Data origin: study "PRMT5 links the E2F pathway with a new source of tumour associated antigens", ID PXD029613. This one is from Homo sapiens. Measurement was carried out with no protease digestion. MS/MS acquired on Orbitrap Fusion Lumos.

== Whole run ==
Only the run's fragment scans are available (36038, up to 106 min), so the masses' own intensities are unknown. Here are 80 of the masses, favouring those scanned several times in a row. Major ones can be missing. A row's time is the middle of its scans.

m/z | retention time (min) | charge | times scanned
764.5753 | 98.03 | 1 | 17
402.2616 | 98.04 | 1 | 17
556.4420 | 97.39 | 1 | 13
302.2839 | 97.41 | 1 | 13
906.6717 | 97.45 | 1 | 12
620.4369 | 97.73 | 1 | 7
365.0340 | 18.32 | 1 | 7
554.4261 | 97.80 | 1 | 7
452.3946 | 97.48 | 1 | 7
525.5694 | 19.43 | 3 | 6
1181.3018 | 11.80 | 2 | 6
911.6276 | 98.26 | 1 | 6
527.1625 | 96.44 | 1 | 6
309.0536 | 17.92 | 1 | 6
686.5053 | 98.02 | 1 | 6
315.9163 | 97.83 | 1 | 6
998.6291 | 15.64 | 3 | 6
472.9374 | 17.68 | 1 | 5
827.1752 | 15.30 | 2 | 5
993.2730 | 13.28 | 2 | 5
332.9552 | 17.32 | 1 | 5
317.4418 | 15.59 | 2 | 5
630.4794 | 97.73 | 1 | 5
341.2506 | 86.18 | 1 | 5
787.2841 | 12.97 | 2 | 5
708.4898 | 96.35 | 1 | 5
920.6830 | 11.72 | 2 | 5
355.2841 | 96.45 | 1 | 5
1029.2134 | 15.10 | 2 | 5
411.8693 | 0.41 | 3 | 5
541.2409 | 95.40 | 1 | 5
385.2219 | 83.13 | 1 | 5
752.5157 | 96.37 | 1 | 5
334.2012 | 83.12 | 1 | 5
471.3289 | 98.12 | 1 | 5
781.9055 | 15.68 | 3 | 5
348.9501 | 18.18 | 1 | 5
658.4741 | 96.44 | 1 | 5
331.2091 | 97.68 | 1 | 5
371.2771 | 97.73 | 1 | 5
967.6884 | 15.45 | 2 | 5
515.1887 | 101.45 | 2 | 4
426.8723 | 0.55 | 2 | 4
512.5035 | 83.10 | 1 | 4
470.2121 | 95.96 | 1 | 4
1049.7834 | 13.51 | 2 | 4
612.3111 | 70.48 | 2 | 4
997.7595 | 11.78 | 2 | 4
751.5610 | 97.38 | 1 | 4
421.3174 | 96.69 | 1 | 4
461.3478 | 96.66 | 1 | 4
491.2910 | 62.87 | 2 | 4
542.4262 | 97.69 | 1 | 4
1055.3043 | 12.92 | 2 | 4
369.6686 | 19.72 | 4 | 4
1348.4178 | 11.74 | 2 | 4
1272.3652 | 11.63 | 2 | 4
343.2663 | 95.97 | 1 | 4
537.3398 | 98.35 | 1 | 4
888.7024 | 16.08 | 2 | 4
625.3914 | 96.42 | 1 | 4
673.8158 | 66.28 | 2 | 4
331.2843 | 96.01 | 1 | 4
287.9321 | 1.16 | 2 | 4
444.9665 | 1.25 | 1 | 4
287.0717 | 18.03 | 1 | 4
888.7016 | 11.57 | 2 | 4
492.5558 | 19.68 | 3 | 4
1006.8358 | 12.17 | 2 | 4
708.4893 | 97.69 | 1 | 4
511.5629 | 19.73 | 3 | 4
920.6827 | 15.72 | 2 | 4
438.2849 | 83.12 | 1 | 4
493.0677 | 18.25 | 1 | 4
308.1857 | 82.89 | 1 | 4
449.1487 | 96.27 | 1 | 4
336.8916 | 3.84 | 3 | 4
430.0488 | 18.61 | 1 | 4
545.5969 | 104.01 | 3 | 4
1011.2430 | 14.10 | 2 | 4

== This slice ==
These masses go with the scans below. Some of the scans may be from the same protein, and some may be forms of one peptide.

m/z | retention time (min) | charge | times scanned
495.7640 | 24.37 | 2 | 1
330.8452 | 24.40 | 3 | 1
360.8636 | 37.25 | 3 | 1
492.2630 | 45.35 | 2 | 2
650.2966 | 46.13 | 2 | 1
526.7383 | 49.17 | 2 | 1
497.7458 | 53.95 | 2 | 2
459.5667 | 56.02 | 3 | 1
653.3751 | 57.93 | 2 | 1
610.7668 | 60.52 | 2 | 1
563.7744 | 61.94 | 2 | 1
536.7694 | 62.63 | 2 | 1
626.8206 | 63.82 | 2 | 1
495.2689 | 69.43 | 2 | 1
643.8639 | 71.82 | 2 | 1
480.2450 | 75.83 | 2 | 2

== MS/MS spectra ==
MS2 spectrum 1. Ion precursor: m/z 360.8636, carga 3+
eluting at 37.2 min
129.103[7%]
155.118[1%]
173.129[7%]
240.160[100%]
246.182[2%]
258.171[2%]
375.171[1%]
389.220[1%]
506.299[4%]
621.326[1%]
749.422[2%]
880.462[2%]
Fragment assignments:
- y(2) +KV, 246.182
- y(4) +PY, 506.299
- y(5) +D, 621.326
- y(6) +K, 749.422
- y(7) +M, 880.462
- a(2), 173.129
Call: TVMKDPYKV
ID confidence: 90%

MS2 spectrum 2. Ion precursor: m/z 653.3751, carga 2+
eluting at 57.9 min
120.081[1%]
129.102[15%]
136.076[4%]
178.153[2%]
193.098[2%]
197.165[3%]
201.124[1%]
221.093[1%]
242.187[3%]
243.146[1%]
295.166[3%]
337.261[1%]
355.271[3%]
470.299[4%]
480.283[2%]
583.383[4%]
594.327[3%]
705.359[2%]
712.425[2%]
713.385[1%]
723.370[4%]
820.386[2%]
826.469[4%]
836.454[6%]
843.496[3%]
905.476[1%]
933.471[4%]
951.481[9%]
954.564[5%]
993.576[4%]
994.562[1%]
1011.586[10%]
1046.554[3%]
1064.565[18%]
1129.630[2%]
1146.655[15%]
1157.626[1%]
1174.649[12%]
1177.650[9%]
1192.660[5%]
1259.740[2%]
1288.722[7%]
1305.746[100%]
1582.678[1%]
Fragment assignments:
- y(2) +YL, 295.166
- y(4) +KG, 480.283
- y(5) +N, 594.327
- y(6) +E, 723.370
- y(7) +I, 836.454
- y(8) +D, 951.481
- y(9) +L, 1064.565
- y(10) +L, 1177.650
- b(2) +KL, 242.187
- b(3) +L, 355.271
- b(4) +D, 470.299
- b(5) +I, 583.383
- b(6) +E, 712.425
- b(7) +N, 826.469
- b(8) +K, 954.564
- b(9) +G, 1011.586
- b(10) +Y, 1174.649
- y(6)-H2O, 705.359
- y(8)-H2O, 933.471
- y(9)-H2O, 1046.554
- b(3)-H2O, 337.261
- b(9)-H2O, 993.576
- b(9)-NH3, 994.562
- b(10)-NH3, 1157.626
- a(10), 1146.655
- prec, 1305.746
- GY-CO internal, 193.098
- GY internal, 221.093
- NK internal, 243.146
- Imm-Y, 136.076
Call: KLLDIENKGYL
ID confidence: 99%

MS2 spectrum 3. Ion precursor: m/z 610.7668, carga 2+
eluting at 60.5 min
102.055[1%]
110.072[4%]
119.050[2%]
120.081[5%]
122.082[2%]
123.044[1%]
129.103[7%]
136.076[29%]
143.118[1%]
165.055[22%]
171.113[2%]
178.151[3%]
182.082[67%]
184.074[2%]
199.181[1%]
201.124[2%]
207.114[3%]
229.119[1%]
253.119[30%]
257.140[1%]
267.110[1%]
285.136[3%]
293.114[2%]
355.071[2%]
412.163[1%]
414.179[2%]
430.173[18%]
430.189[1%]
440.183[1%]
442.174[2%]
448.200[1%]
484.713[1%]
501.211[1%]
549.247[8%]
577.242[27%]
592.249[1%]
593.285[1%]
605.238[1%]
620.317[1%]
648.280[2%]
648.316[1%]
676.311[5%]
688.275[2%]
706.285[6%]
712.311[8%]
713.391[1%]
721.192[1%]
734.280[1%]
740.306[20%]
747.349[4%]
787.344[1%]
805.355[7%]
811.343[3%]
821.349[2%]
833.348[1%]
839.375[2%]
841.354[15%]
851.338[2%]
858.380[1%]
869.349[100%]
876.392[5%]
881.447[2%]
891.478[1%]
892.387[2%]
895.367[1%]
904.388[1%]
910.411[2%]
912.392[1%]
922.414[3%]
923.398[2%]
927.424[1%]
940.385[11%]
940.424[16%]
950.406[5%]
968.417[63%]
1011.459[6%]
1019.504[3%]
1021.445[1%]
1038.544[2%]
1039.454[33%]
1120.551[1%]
Fragment assignments:
- y(1) +Y, 182.082
- y(2) +A, 253.119
- b(2) +YE, 293.114
- b(3) +H, 430.173
- b(4) +F, 577.242
- b(5) +Y, 740.306
- b(6) +E, 869.349
- b(7) +V, 968.417
- b(7)++, 484.713
- b(8) +A, 1039.454
- y(7)-H2O, 910.411
- b(3)-H2O, 412.163
- b(6)-H2O, 851.338
- b(7)-H2O, 950.406
- b(8)-H2O, 1021.445
- a(4), 549.247
- a(5), 712.311
- a(6), 841.354
- a(7), 940.424
- a(8), 1011.459
- VA-CO internal, 143.118
- VA internal, 171.113
- EV-CO internal, 201.124
- EV internal, 229.119
- HF-CO internal, 257.140
- EH internal, 267.110
- HF internal, 285.136
- EHF internal, 414.179
- FYE internal, 440.183
- HFY internal, 448.200
- Imm-E, 102.055
- Imm-H, 110.072
- Imm-F, 120.081
- Imm-Y, 136.076
Call: YEHFYEVAY
ID confidence: 99%

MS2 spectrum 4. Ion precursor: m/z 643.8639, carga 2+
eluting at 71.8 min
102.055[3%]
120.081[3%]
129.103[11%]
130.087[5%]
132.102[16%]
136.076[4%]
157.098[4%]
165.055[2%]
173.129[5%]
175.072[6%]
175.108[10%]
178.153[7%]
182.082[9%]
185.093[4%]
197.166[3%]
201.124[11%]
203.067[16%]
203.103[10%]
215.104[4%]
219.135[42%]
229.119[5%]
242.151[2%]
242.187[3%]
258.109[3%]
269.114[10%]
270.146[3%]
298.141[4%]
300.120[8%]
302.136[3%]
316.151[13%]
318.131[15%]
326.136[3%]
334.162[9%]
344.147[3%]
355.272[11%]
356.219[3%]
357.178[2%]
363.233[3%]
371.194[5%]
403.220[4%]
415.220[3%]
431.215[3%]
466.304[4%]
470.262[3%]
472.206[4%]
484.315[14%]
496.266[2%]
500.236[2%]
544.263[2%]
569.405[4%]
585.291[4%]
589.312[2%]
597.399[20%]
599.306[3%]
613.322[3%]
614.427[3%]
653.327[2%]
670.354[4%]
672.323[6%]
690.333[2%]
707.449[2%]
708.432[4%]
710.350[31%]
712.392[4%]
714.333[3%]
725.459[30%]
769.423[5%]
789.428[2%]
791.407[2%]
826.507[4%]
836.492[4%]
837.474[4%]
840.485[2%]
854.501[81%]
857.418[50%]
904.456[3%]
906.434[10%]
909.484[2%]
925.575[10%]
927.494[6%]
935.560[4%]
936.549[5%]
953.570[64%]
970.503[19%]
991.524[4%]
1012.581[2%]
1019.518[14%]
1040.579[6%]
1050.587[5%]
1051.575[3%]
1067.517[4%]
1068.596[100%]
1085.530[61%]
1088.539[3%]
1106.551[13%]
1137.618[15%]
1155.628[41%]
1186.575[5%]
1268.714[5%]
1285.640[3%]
Fragment assignments:
- y(1) +L, 132.102
- y(2) +S, 219.135
- y(3) +D, 334.162
- y(6) +QEV, 690.333
- b(2) +KL, 242.187
- b(3) +L, 355.272
- b(4) +E, 484.315
- b(5) +L, 597.399
- b(6) +Q, 725.459
- b(6)++, 363.233
- b(7) +E, 854.501
- b(8) +V, 953.570
- b(9) +D, 1068.596
- b(10) +S, 1155.628
- y(2)-H2O, 201.124
- y(3)-H2O, 316.151
- y(4)-H2O, 415.220
- y(5)-H2O, 544.263
- y(6)-H2O, 672.323
- b(4)-H2O, 466.304
- b(6)-H2O, 707.449
- b(6)-NH3, 708.432
- b(7)-H2O, 836.492
- b(7)-NH3, 837.474
- b(8)-H2O, 935.560
- b(8)-NH3, 936.549
- b(9)-H2O, 1050.587
- b(9)-NH3, 1051.575
- b(10)-H2O, 1137.618
- a(5), 569.405
- a(7), 826.507
- a(8), 925.575
- DS-CO internal, 175.072
- DS internal, 203.067
- VD internal, 215.104
- EV internal, 229.119
- LQ internal, 242.151
- QE internal, 258.109
- VDS internal, 302.136
- EVD-H2O internal, 326.136
- EVD internal, 344.147
- LLE internal, 356.219
- QEV internal, 357.178
- ELQ internal, 371.194
- LQEV internal, 470.262
- QEVD internal, 472.206
- ELQE internal, 500.236
- Imm-E, 102.055
Call: KLLELQEVDSL
ID confidence: 99%
Likely co-fragmented peptide: TTDLFGRDLSY, charge 2, m/z 644.31; its peaks: y(1) 182.082, b(2) 203.103, y(2) 269.114, b(3) 318.131, b(4) 431.215, y(5) 653.327, y(6) 710.350, b(7) 791.407, y(7) 857.418, b(8) 906.434, y(8) 970.503, b(9) 1019.518, y(9) 1085.530, b(10) 1106.551, y(10) 1186.575

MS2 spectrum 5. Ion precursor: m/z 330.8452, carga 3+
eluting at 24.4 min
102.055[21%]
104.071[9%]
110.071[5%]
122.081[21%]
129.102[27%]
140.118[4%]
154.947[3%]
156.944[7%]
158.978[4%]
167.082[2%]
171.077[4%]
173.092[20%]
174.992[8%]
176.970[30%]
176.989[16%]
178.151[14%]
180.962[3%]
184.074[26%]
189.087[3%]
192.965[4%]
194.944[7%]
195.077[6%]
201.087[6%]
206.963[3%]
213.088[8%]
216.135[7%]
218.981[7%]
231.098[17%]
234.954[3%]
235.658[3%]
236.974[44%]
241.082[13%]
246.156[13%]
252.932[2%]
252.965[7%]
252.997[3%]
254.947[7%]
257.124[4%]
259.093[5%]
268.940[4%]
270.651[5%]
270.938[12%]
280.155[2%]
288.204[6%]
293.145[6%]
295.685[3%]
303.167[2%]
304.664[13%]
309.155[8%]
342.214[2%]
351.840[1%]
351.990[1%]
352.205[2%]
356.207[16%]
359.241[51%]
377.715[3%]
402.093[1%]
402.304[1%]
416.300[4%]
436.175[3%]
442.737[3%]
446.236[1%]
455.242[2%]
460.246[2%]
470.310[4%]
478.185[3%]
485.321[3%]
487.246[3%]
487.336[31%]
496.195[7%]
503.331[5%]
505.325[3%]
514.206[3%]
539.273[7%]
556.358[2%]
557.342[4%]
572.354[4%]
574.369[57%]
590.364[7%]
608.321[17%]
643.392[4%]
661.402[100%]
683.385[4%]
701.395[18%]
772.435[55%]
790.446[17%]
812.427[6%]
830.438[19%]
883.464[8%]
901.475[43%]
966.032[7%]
Fragment assignments:
- y(2) +RA, 246.156
- y(3) +I, 359.241
- y(4) +K, 487.336
- y(5) +S, 574.369
- y(6) +S, 661.402
- y(7) +E, 790.446
- y(8)++ +E, 460.246
- b(2) +AE, 201.087
- b(8), 901.475
- y(3)-NH3, 342.214
- y(4)-NH3, 470.310
- y(4)-NH3++, 235.658
- y(5)-H2O, 556.358
- y(5)-NH3, 557.342
- y(6)-H2O, 643.392
- y(7)-H2O, 772.435
- b(8)-H2O, 883.464
- a(2), 173.092
- SK internal, 216.135
- EE-CO internal, 231.098
- EE-H2O internal, 241.082
- EE internal, 259.093
- SSK internal, 303.167
- SKIR internal, 485.321
- Imm-E, 102.055
Call: AEESSKIRA
ID confidence: 99%

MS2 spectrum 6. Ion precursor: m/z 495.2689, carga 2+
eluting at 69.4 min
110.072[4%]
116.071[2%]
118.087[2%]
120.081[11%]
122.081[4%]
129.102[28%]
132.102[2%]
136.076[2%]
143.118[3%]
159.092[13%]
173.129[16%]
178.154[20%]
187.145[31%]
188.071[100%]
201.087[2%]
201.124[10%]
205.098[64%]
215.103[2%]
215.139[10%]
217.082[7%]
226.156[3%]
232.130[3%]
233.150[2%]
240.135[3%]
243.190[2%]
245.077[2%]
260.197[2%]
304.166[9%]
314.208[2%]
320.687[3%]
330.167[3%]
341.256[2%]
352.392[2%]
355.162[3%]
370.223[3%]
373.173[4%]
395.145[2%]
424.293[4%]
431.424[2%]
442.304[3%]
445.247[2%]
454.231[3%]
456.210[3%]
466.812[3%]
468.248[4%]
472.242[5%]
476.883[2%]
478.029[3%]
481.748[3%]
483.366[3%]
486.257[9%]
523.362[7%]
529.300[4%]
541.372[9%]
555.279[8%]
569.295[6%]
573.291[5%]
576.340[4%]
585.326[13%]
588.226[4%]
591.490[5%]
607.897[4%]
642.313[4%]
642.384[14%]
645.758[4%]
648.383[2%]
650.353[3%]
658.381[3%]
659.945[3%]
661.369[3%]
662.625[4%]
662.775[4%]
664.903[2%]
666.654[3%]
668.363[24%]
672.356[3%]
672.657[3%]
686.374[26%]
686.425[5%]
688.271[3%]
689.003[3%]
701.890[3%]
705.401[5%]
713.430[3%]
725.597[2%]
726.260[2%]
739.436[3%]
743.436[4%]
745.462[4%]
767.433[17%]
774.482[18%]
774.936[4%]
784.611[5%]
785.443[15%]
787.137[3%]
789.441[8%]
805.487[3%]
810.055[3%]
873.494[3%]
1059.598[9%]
Fragment assignments:
- y(1) +W, 205.098
- y(2) +V, 304.166
- y(6), 745.462
- b(2) +DE, 245.077
- b(3) +K, 373.173
- b(4) +L, 486.257
- b(5) +V, 585.326
- b(6) +T, 686.374
- b(7) +V, 785.443
- b(3)-H2O, 355.162
- b(4)-H2O, 468.248
- b(6)-H2O, 668.363
- b(7)-H2O, 767.433
- a(2), 217.082
- a(6), 658.381
- LVT internal, 314.208
- KLV internal, 341.256
- KLVT internal, 442.304
- Imm-W, 159.092
Call: DEKLVTVW
ID confidence: 99%

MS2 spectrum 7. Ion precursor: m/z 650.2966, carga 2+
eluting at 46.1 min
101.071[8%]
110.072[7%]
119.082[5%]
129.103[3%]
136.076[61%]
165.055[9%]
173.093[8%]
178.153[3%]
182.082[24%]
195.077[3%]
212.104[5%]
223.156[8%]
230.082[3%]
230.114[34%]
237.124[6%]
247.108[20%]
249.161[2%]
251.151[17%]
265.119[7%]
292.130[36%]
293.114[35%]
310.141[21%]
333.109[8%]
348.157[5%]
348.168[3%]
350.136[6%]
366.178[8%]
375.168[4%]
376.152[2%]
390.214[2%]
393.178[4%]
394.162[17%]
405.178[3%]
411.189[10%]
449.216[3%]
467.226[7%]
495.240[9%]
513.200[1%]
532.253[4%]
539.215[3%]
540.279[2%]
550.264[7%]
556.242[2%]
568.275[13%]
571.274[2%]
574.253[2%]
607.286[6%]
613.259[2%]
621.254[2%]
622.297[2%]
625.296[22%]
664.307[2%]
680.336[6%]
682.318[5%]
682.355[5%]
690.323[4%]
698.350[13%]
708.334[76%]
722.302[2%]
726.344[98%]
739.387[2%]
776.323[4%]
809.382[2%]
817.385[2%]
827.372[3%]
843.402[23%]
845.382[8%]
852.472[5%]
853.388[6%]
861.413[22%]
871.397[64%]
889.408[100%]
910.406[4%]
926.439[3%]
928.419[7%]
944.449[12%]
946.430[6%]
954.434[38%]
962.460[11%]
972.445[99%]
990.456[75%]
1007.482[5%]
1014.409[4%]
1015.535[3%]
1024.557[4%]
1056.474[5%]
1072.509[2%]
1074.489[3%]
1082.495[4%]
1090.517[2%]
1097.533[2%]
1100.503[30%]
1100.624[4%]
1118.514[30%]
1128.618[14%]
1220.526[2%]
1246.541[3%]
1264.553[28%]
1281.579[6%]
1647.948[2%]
Fragment assignments:
- y(1) +Y, 182.082
- y(2) +Q, 310.141
- y(3) +T, 411.189
- y(4) +Y, 574.253
- b(2) +HL, 251.151
- b(3) +D, 366.178
- b(4) +T, 467.226
- b(5) +T, 568.275
- b(6) +G, 625.296
- b(7) +T, 726.344
- b(8) +Y, 889.408
- b(9) +T, 990.456
- b(10) +Q, 1118.514
- y(2)-H2O, 292.130
- y(2)-NH3, 293.114
- y(3)-H2O, 393.178
- y(3)-NH3, 394.162
- y(4)-H2O, 556.242
- b(3)-H2O, 348.168
- b(4)-H2O, 449.216
- b(5)-H2O, 550.264
- b(6)-H2O, 607.286
- b(7)-H2O, 708.334
- b(8)-H2O, 871.397
- b(9)-H2O, 972.445
- b(10)-H2O, 1100.503
- a(2), 223.156
- a(5), 540.279
- a(7), 698.350
- a(8), 861.413
- a(9), 962.460
- a(10), 1090.517
- TQ-H2O internal, 212.104
- TQ internal, 230.114
- TY-CO internal, 237.124
- TY-H2O internal, 247.108
- TY internal, 265.119
- Imm-Q, 101.071
- Imm-H, 110.072
- Imm-Y, 136.076
Call: HLDTTGTYTQY
ID confidence: 99%

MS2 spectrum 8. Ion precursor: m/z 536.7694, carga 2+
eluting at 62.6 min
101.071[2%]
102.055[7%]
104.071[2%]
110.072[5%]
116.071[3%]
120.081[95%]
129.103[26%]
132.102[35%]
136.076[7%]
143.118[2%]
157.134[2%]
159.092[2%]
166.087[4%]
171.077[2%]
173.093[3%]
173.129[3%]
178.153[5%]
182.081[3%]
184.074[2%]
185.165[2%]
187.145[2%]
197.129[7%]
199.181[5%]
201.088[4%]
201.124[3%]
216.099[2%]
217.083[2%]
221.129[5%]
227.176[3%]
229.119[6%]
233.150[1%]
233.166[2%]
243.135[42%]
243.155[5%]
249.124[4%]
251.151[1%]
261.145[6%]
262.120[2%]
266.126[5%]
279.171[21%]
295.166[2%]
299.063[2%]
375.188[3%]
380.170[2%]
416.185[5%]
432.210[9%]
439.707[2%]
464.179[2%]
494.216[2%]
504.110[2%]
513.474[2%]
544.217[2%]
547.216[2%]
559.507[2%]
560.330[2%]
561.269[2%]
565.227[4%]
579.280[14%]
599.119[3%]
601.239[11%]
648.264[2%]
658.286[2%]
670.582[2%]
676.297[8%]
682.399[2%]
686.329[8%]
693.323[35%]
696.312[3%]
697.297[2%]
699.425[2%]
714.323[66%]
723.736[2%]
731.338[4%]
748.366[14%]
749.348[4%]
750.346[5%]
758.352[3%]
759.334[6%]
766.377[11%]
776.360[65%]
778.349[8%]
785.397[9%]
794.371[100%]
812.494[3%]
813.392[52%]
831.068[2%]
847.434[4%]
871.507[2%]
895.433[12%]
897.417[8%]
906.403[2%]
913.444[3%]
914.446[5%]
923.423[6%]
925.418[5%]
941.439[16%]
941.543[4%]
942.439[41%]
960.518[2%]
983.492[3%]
Fragment assignments:
- y(1) +L, 132.102
- y(2) +F, 279.171
- b(4), 432.210
- b(5) +F, 579.280
- b(6) +N, 693.323
- b(7) +T, 794.371
- b(8) +F, 941.439
- b(5)-H2O, 561.269
- b(6)-NH3, 676.297
- b(7)-H2O, 776.360
- b(8)-H2O, 923.423
- a(7), 766.377
- a(8), 913.444
- NT internal, 216.099
- TF-CO internal, 221.129
- TF internal, 249.124
- FN internal, 262.120
- SDFN internal, 464.179
- Imm-F, 120.081
Call: KTSDFNTFL
ID confidence: 99%

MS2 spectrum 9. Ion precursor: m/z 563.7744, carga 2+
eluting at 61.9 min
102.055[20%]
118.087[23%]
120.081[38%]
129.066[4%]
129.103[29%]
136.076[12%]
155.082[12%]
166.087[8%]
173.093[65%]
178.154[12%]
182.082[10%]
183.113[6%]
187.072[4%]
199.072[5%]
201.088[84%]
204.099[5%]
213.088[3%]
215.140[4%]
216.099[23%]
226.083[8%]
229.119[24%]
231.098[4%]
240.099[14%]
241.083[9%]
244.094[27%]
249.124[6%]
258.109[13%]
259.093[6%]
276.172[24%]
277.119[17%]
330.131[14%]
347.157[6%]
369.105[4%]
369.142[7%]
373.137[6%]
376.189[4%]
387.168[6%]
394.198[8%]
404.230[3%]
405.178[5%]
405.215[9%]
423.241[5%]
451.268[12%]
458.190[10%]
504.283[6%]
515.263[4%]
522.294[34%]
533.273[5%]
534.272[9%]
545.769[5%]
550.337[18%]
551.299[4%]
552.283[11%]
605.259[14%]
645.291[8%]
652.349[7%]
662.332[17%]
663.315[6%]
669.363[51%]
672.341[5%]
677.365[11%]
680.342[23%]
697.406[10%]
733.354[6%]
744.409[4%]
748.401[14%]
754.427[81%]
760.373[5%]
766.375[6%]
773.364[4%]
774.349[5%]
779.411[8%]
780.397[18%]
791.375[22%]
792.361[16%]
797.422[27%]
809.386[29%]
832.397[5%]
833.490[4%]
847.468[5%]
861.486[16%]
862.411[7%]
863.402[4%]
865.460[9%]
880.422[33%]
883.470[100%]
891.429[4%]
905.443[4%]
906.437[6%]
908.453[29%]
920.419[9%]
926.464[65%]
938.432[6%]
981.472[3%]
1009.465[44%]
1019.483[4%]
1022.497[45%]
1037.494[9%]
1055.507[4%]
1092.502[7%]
Fragment assignments:
- y(1) +V, 118.087
- y(3) +FE, 394.198
- y(4) +K, 522.294
- y(5) +F, 669.363
- y(6) +Q, 797.422
- y(7) +E, 926.464
- y(8) +E, 1055.507
- b(2) +AE, 201.088
- b(3) +E, 330.131
- b(4) +Q, 458.190
- b(5) +F, 605.259
- b(6) +K, 733.354
- b(7) +F, 880.422
- b(8) +E, 1009.465
- y(2)-H2O, 229.119
- y(3)-H2O, 376.189
- y(4)-H2O, 504.283
- y(6)-H2O, 779.411
- y(6)-NH3, 780.397
- y(7)-H2O, 908.453
- y(8)-H2O, 1037.494
- b(7)-H2O, 862.411
- b(7)-NH3, 863.402
- a(2), 173.093
- a(8), 981.472
- EE-CO internal, 231.098
- EQ-H2O internal, 240.099
- EE-H2O internal, 241.083
- FE-CO internal, 249.124
- EQ internal, 258.109
- EE internal, 259.093
- FK internal, 276.172
- FE internal, 277.119
- EQF-H2O internal, 387.168
- QFK internal, 404.230
- EQF internal, 405.178
- KFE internal, 405.215
- FKF internal, 423.241
- EQFK internal, 533.273
- QFKF internal, 551.299
- FKFE internal, 552.283
- Imm-E, 102.055
- Imm-F, 120.081
Call: AEEQFKFEV
ID confidence: 99%

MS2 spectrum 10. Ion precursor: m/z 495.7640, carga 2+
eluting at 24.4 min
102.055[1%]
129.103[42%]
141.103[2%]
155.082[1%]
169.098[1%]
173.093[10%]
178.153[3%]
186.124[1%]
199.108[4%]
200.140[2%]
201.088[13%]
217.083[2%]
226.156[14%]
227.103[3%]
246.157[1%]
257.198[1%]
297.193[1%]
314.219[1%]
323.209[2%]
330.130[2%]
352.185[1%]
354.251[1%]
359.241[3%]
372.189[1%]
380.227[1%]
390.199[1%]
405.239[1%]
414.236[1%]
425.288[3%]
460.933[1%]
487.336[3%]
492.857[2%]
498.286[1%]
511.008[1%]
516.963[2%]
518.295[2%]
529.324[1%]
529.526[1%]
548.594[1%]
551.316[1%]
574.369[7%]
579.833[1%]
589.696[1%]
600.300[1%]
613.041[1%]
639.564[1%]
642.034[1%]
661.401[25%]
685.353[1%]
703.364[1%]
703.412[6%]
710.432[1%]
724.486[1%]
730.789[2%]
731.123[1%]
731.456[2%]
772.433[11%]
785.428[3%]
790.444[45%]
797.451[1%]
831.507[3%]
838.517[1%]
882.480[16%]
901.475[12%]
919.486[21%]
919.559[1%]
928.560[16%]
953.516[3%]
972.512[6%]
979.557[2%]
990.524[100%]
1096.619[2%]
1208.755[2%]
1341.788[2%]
Same neutral mass as scan 5, at another charge and at about the same time. The peaks in common include scan 5's b(2), b(8), y(2), y(3), y(4), y(5), y(6) and y(7).
Fragment assignments:
- y(2) +RA, 246.157
- y(3) +I, 359.241
- y(4) +K, 487.336
- y(5) +S, 574.369
- y(6) +S, 661.401
- y(7) +E, 790.444
- y(8) +E, 919.486
- b(2) +AE, 201.088
- b(3) +E, 330.130
- b(8), 901.475
- y(7)-H2O, 772.433
- a(2), 173.093
- prec, 990.524
- Imm-E, 102.055
Call: AEESSKIRA
ID confidence: 99%

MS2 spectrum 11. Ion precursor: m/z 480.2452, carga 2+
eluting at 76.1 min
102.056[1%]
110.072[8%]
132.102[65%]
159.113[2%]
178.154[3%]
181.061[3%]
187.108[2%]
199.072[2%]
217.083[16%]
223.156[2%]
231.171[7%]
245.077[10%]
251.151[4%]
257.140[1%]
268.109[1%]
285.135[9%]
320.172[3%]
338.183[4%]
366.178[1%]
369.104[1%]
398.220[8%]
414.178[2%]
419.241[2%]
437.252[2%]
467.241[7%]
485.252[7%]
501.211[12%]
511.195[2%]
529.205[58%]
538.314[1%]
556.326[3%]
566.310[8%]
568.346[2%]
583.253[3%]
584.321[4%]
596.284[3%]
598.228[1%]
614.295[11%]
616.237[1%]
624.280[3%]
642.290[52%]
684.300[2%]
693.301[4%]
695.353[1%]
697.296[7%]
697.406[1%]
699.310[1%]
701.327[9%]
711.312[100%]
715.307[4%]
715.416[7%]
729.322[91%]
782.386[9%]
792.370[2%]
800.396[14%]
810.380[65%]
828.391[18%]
Fragment assignments:
- y(1) +I, 132.102
- y(2) +V, 231.171
- y(5) +HIS, 568.346
- y(6) +F, 715.416
- b(2) +DE, 245.077
- b(4) +FH, 529.205
- b(5) +I, 642.290
- b(6) +S, 729.322
- b(7) +V, 828.391
- y(6)-H2O, 697.406
- b(4)-H2O, 511.195
- b(5)-H2O, 624.280
- b(6)-H2O, 711.312
- b(7)-H2O, 810.380
- a(2), 217.083
- a(4), 501.211
- a(5), 614.295
- a(6), 701.327
- a(7), 800.396
- SV-CO internal, 159.113
- SV internal, 187.108
- HI-CO internal, 223.156
- HI internal, 251.151
- FH-CO internal, 257.140
- FH internal, 285.135
- HIS-H2O internal, 320.172
- HIS internal, 338.183
- FHI internal, 398.220
- EFH internal, 414.178
- HISV internal, 437.252
- FHIS internal, 485.252
- Imm-E, 102.056
- Imm-H, 110.072
Call: DEFHISVI
ID confidence: 99%

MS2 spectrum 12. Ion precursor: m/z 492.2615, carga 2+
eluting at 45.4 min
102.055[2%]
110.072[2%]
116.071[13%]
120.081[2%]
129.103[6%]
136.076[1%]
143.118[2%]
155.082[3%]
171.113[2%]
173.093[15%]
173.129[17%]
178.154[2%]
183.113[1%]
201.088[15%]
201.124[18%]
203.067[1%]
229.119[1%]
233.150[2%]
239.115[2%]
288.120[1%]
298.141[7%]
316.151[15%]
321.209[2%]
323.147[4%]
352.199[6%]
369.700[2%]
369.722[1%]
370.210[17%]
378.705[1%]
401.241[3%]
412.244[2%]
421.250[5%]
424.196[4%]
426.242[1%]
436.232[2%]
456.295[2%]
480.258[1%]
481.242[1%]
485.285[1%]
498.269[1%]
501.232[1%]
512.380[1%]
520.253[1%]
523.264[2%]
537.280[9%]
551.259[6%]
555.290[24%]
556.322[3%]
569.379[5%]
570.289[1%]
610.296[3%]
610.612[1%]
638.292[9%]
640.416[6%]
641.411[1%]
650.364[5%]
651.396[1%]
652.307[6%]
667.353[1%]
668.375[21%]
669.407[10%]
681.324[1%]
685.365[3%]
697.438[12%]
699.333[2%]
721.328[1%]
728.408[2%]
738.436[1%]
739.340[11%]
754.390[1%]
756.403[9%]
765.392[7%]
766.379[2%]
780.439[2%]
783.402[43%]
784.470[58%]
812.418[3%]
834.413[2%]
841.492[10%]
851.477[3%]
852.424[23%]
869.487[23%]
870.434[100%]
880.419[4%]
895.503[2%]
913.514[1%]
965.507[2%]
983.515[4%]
Fragment assignments:
- y(2) +TL, 233.150
- y(3) +H, 370.210
- y(4) +Q, 498.269
- y(5) +G, 555.290
- y(6) +L, 668.375
- y(7) +D, 783.402
- y(8) +S, 870.434
- b(2) +IS, 201.124
- b(3) +D, 316.151
- b(8), 852.424
- y(3)-H2O, 352.199
- y(4)-H2O, 480.258
- y(4)-NH3, 481.242
- y(5)-H2O, 537.280
- y(6)-H2O, 650.364
- y(7)-H2O, 765.392
- y(7)-NH3, 766.379
- b(2)-H2O, 183.113
- b(3)-H2O, 298.141
- b(8)-H2O, 834.413
- a(2), 173.129
- prec, 983.515
- LG-CO internal, 143.118
- LG internal, 171.113
- SD internal, 203.067
- DL internal, 229.119
- HT internal, 239.115
- GQH internal, 323.147
- GQHT internal, 424.196
- LGQH internal, 436.232
- Imm-H, 110.072
Call: ISDLGQHTL
ID confidence: 99%

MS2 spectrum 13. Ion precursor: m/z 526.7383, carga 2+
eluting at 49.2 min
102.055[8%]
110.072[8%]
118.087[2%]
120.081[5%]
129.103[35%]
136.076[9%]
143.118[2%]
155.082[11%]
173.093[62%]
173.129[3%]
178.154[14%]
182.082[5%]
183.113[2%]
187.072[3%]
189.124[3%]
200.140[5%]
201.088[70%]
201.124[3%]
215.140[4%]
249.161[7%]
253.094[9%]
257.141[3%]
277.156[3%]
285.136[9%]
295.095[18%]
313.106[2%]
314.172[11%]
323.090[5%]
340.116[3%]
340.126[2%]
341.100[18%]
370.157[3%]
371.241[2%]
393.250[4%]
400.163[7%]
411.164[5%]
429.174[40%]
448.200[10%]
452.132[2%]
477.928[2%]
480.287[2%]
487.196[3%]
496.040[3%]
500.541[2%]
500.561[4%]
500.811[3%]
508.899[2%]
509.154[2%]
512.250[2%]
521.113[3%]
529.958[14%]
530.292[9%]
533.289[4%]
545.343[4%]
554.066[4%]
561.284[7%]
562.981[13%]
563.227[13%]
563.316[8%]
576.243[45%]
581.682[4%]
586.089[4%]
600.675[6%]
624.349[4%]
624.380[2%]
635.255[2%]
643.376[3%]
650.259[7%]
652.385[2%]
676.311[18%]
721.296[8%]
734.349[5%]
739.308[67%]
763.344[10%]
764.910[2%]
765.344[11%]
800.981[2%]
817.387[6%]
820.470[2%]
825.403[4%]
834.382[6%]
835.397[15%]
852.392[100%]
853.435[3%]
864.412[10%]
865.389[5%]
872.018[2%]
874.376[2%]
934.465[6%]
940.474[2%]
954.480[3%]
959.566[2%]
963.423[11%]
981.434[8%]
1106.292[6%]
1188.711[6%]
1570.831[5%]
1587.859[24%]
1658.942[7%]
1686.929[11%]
Fragment assignments:
- y(4), 429.174
- y(5) +F, 576.243
- y(6) +Y, 739.308
- y(6)++, 370.157
- y(7) +L, 852.392
- y(8) +E, 981.434
- b(2) +AE, 201.088
- b(3) +L, 314.172
- b(8), 963.423
- y(4)-H2O, 411.164
- y(6)-H2O, 721.296
- y(7)-H2O, 834.382
- a(2), 173.093
- LY-CO internal, 249.161
- HD internal, 253.094
- FH-CO internal, 257.141
- LY internal, 277.156
- FH internal, 285.136
- HDS internal, 340.126
- FHD internal, 400.163
- YFH internal, 448.200
- FHDS internal, 487.196
- LYFH internal, 561.284
- YFHD internal, 563.227
- Imm-E, 102.055
- Imm-H, 110.072
- Imm-F, 120.081
- Imm-Y, 136.076
Call: AELYFHDSA
ID confidence: 99%

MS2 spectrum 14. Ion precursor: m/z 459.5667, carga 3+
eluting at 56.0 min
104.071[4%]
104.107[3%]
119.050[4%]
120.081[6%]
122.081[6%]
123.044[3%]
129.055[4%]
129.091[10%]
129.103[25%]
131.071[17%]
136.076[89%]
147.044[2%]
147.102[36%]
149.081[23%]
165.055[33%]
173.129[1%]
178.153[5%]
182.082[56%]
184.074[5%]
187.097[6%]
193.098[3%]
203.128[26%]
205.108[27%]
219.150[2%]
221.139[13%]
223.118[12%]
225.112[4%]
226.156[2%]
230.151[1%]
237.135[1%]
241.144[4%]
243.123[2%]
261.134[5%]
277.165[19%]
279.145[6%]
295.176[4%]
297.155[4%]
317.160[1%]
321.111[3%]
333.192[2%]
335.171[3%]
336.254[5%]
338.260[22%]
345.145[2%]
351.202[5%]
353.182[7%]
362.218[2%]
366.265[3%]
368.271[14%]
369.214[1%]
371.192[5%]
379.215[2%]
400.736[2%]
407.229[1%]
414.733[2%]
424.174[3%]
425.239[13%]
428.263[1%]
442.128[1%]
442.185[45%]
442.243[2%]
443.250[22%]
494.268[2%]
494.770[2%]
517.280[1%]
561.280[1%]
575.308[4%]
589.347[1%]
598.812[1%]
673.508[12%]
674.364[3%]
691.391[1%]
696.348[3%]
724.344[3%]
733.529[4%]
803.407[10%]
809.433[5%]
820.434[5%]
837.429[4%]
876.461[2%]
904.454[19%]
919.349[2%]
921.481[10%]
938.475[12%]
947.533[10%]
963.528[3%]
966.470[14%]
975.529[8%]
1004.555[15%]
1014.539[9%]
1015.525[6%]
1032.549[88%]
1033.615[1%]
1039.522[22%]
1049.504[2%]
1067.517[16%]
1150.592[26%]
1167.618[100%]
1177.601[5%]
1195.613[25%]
Fragment assignments:
- y(1) +Y, 182.082
- y(2) +Y, 345.145
- b(2) +KT, 230.151
- b(6)++, 379.215
- b(7)++ +A, 414.733
- b(8) +F, 975.529
- b(9) +G, 1032.549
- b(10) +Y, 1195.613
- b(9)-H2O, 1014.539
- b(9)-NH3, 1015.525
- b(10)-H2O, 1177.601
- a(8), 947.533
- a(9), 1004.555
- a(10), 1167.618
- Imm-F, 120.081
- Imm-Y, 136.076
Call: KTELERAFGYY
ID confidence: 99%

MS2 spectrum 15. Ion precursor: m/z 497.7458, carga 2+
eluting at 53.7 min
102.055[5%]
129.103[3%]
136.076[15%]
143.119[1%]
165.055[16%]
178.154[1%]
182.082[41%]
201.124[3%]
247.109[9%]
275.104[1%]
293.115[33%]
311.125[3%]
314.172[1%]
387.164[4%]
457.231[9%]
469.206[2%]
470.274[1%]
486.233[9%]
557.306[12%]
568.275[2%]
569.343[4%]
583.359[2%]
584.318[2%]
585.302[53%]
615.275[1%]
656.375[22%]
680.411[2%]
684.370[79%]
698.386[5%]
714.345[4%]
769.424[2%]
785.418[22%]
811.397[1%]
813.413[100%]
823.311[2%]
Fragment assignments:
- y(1) +Y, 182.082
- y(2) +E, 311.125
- b(3) +DDR, 387.164
- b(4) +V, 486.233
- b(5) +V, 585.302
- b(6) +V, 684.370
- b(7) +E, 813.413
- y(2)-H2O, 293.115
- b(4)-NH3, 469.206
- b(5)-NH3, 568.275
- a(5), 557.306
- a(6), 656.375
- a(7), 785.418
- DRVV internal, 470.274
- Imm-E, 102.055
- Imm-Y, 136.076
Call: DDRVVVEY
ID confidence: 99%

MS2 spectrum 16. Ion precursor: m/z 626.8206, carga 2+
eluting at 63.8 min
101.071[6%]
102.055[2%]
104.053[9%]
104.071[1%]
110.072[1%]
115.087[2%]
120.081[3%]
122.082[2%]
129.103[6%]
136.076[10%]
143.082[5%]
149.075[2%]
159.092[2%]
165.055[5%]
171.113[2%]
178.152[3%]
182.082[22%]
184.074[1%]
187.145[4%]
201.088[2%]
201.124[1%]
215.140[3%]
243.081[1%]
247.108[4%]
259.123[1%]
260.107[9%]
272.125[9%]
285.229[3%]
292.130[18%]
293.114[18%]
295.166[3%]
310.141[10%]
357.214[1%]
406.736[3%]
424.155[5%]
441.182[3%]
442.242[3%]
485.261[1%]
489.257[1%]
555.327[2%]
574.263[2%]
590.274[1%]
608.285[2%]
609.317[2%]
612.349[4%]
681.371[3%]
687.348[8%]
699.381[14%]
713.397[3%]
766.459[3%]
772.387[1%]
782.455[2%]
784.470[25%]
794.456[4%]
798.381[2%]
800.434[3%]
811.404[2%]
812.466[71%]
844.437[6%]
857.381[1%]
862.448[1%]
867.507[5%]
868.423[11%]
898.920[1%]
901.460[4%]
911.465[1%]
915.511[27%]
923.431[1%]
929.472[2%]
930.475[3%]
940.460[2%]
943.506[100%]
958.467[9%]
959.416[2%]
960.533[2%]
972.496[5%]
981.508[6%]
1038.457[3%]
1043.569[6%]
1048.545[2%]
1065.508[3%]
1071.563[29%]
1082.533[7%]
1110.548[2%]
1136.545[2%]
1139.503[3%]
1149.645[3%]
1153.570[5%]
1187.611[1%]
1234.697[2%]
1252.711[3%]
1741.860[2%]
Fragment assignments:
- y(1) +Y, 182.082
- y(2) +Q, 310.141
- y(3) +M, 441.182
- y(7), 811.404
- y(9) +DR, 1082.533
- y(10) +A, 1153.570
- b(2) +VA, 171.113
- b(4) +DR, 442.242
- b(5) +L, 555.327
- b(6) +G, 612.349
- b(7) +S, 699.381
- b(8) +L, 812.466
- b(8)++, 406.736
- b(9) +M, 943.506
- b(10) +Q, 1071.563
- y(2)-H2O, 292.130
- y(2)-NH3, 293.114
- y(3)-NH3, 424.155
- y(9)-NH3, 1065.508
- y(10)-NH3, 1136.545
- b(7)-H2O, 681.371
- b(8)-H2O, 794.456
- a(8), 784.470
- a(9), 915.511
- a(10), 1043.569
- SL internal, 201.124
- MQ internal, 260.107
- Imm-Q, 101.071
- Imm-M, 104.053
- Imm-Y, 136.076
Call: VADRLGSLMQY
ID confidence: 99%

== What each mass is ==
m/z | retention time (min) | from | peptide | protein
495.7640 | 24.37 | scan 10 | AEESSKIRA | SRPRA
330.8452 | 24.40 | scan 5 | AEESSKIRA | SRPRA
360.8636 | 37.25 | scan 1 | TVMKDPYKV | GNL2
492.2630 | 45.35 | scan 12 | ISDLGQHTL | DDOST
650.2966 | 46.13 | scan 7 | HLDTTGTYTQY | ITGB4
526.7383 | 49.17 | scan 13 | AELYFHDSA | AKAP11
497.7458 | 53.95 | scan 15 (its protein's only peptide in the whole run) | DDRVVVEY | NCBP3 (rests on one peptide)
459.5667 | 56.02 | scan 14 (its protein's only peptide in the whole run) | KTELERAFGYY | SRSF3 (rests on one peptide)
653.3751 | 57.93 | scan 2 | KLLDIENKGYL | PPP2R3C
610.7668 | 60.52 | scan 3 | YEHFYEVAY | NRDC
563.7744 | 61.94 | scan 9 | AEEQFKFEV | THOC3
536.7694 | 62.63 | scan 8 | KTSDFNTFL | CHORDC1
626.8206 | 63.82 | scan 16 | VADRLGSLMQY | TTC13
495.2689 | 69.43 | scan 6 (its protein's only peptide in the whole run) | DEKLVTVW | PPP6C (rests on one peptide)
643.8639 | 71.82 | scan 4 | KLLELQEVDSL | ITGB4
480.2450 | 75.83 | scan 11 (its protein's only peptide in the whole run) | DEFHISVI | CHKA (rests on one peptide)

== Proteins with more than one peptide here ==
- Scans 4 and 7: 2 peptides of Integrin beta-4 (ITGB4, P16144). These scans cover residues 289-299 and 1060-1070 of its 1822 residues.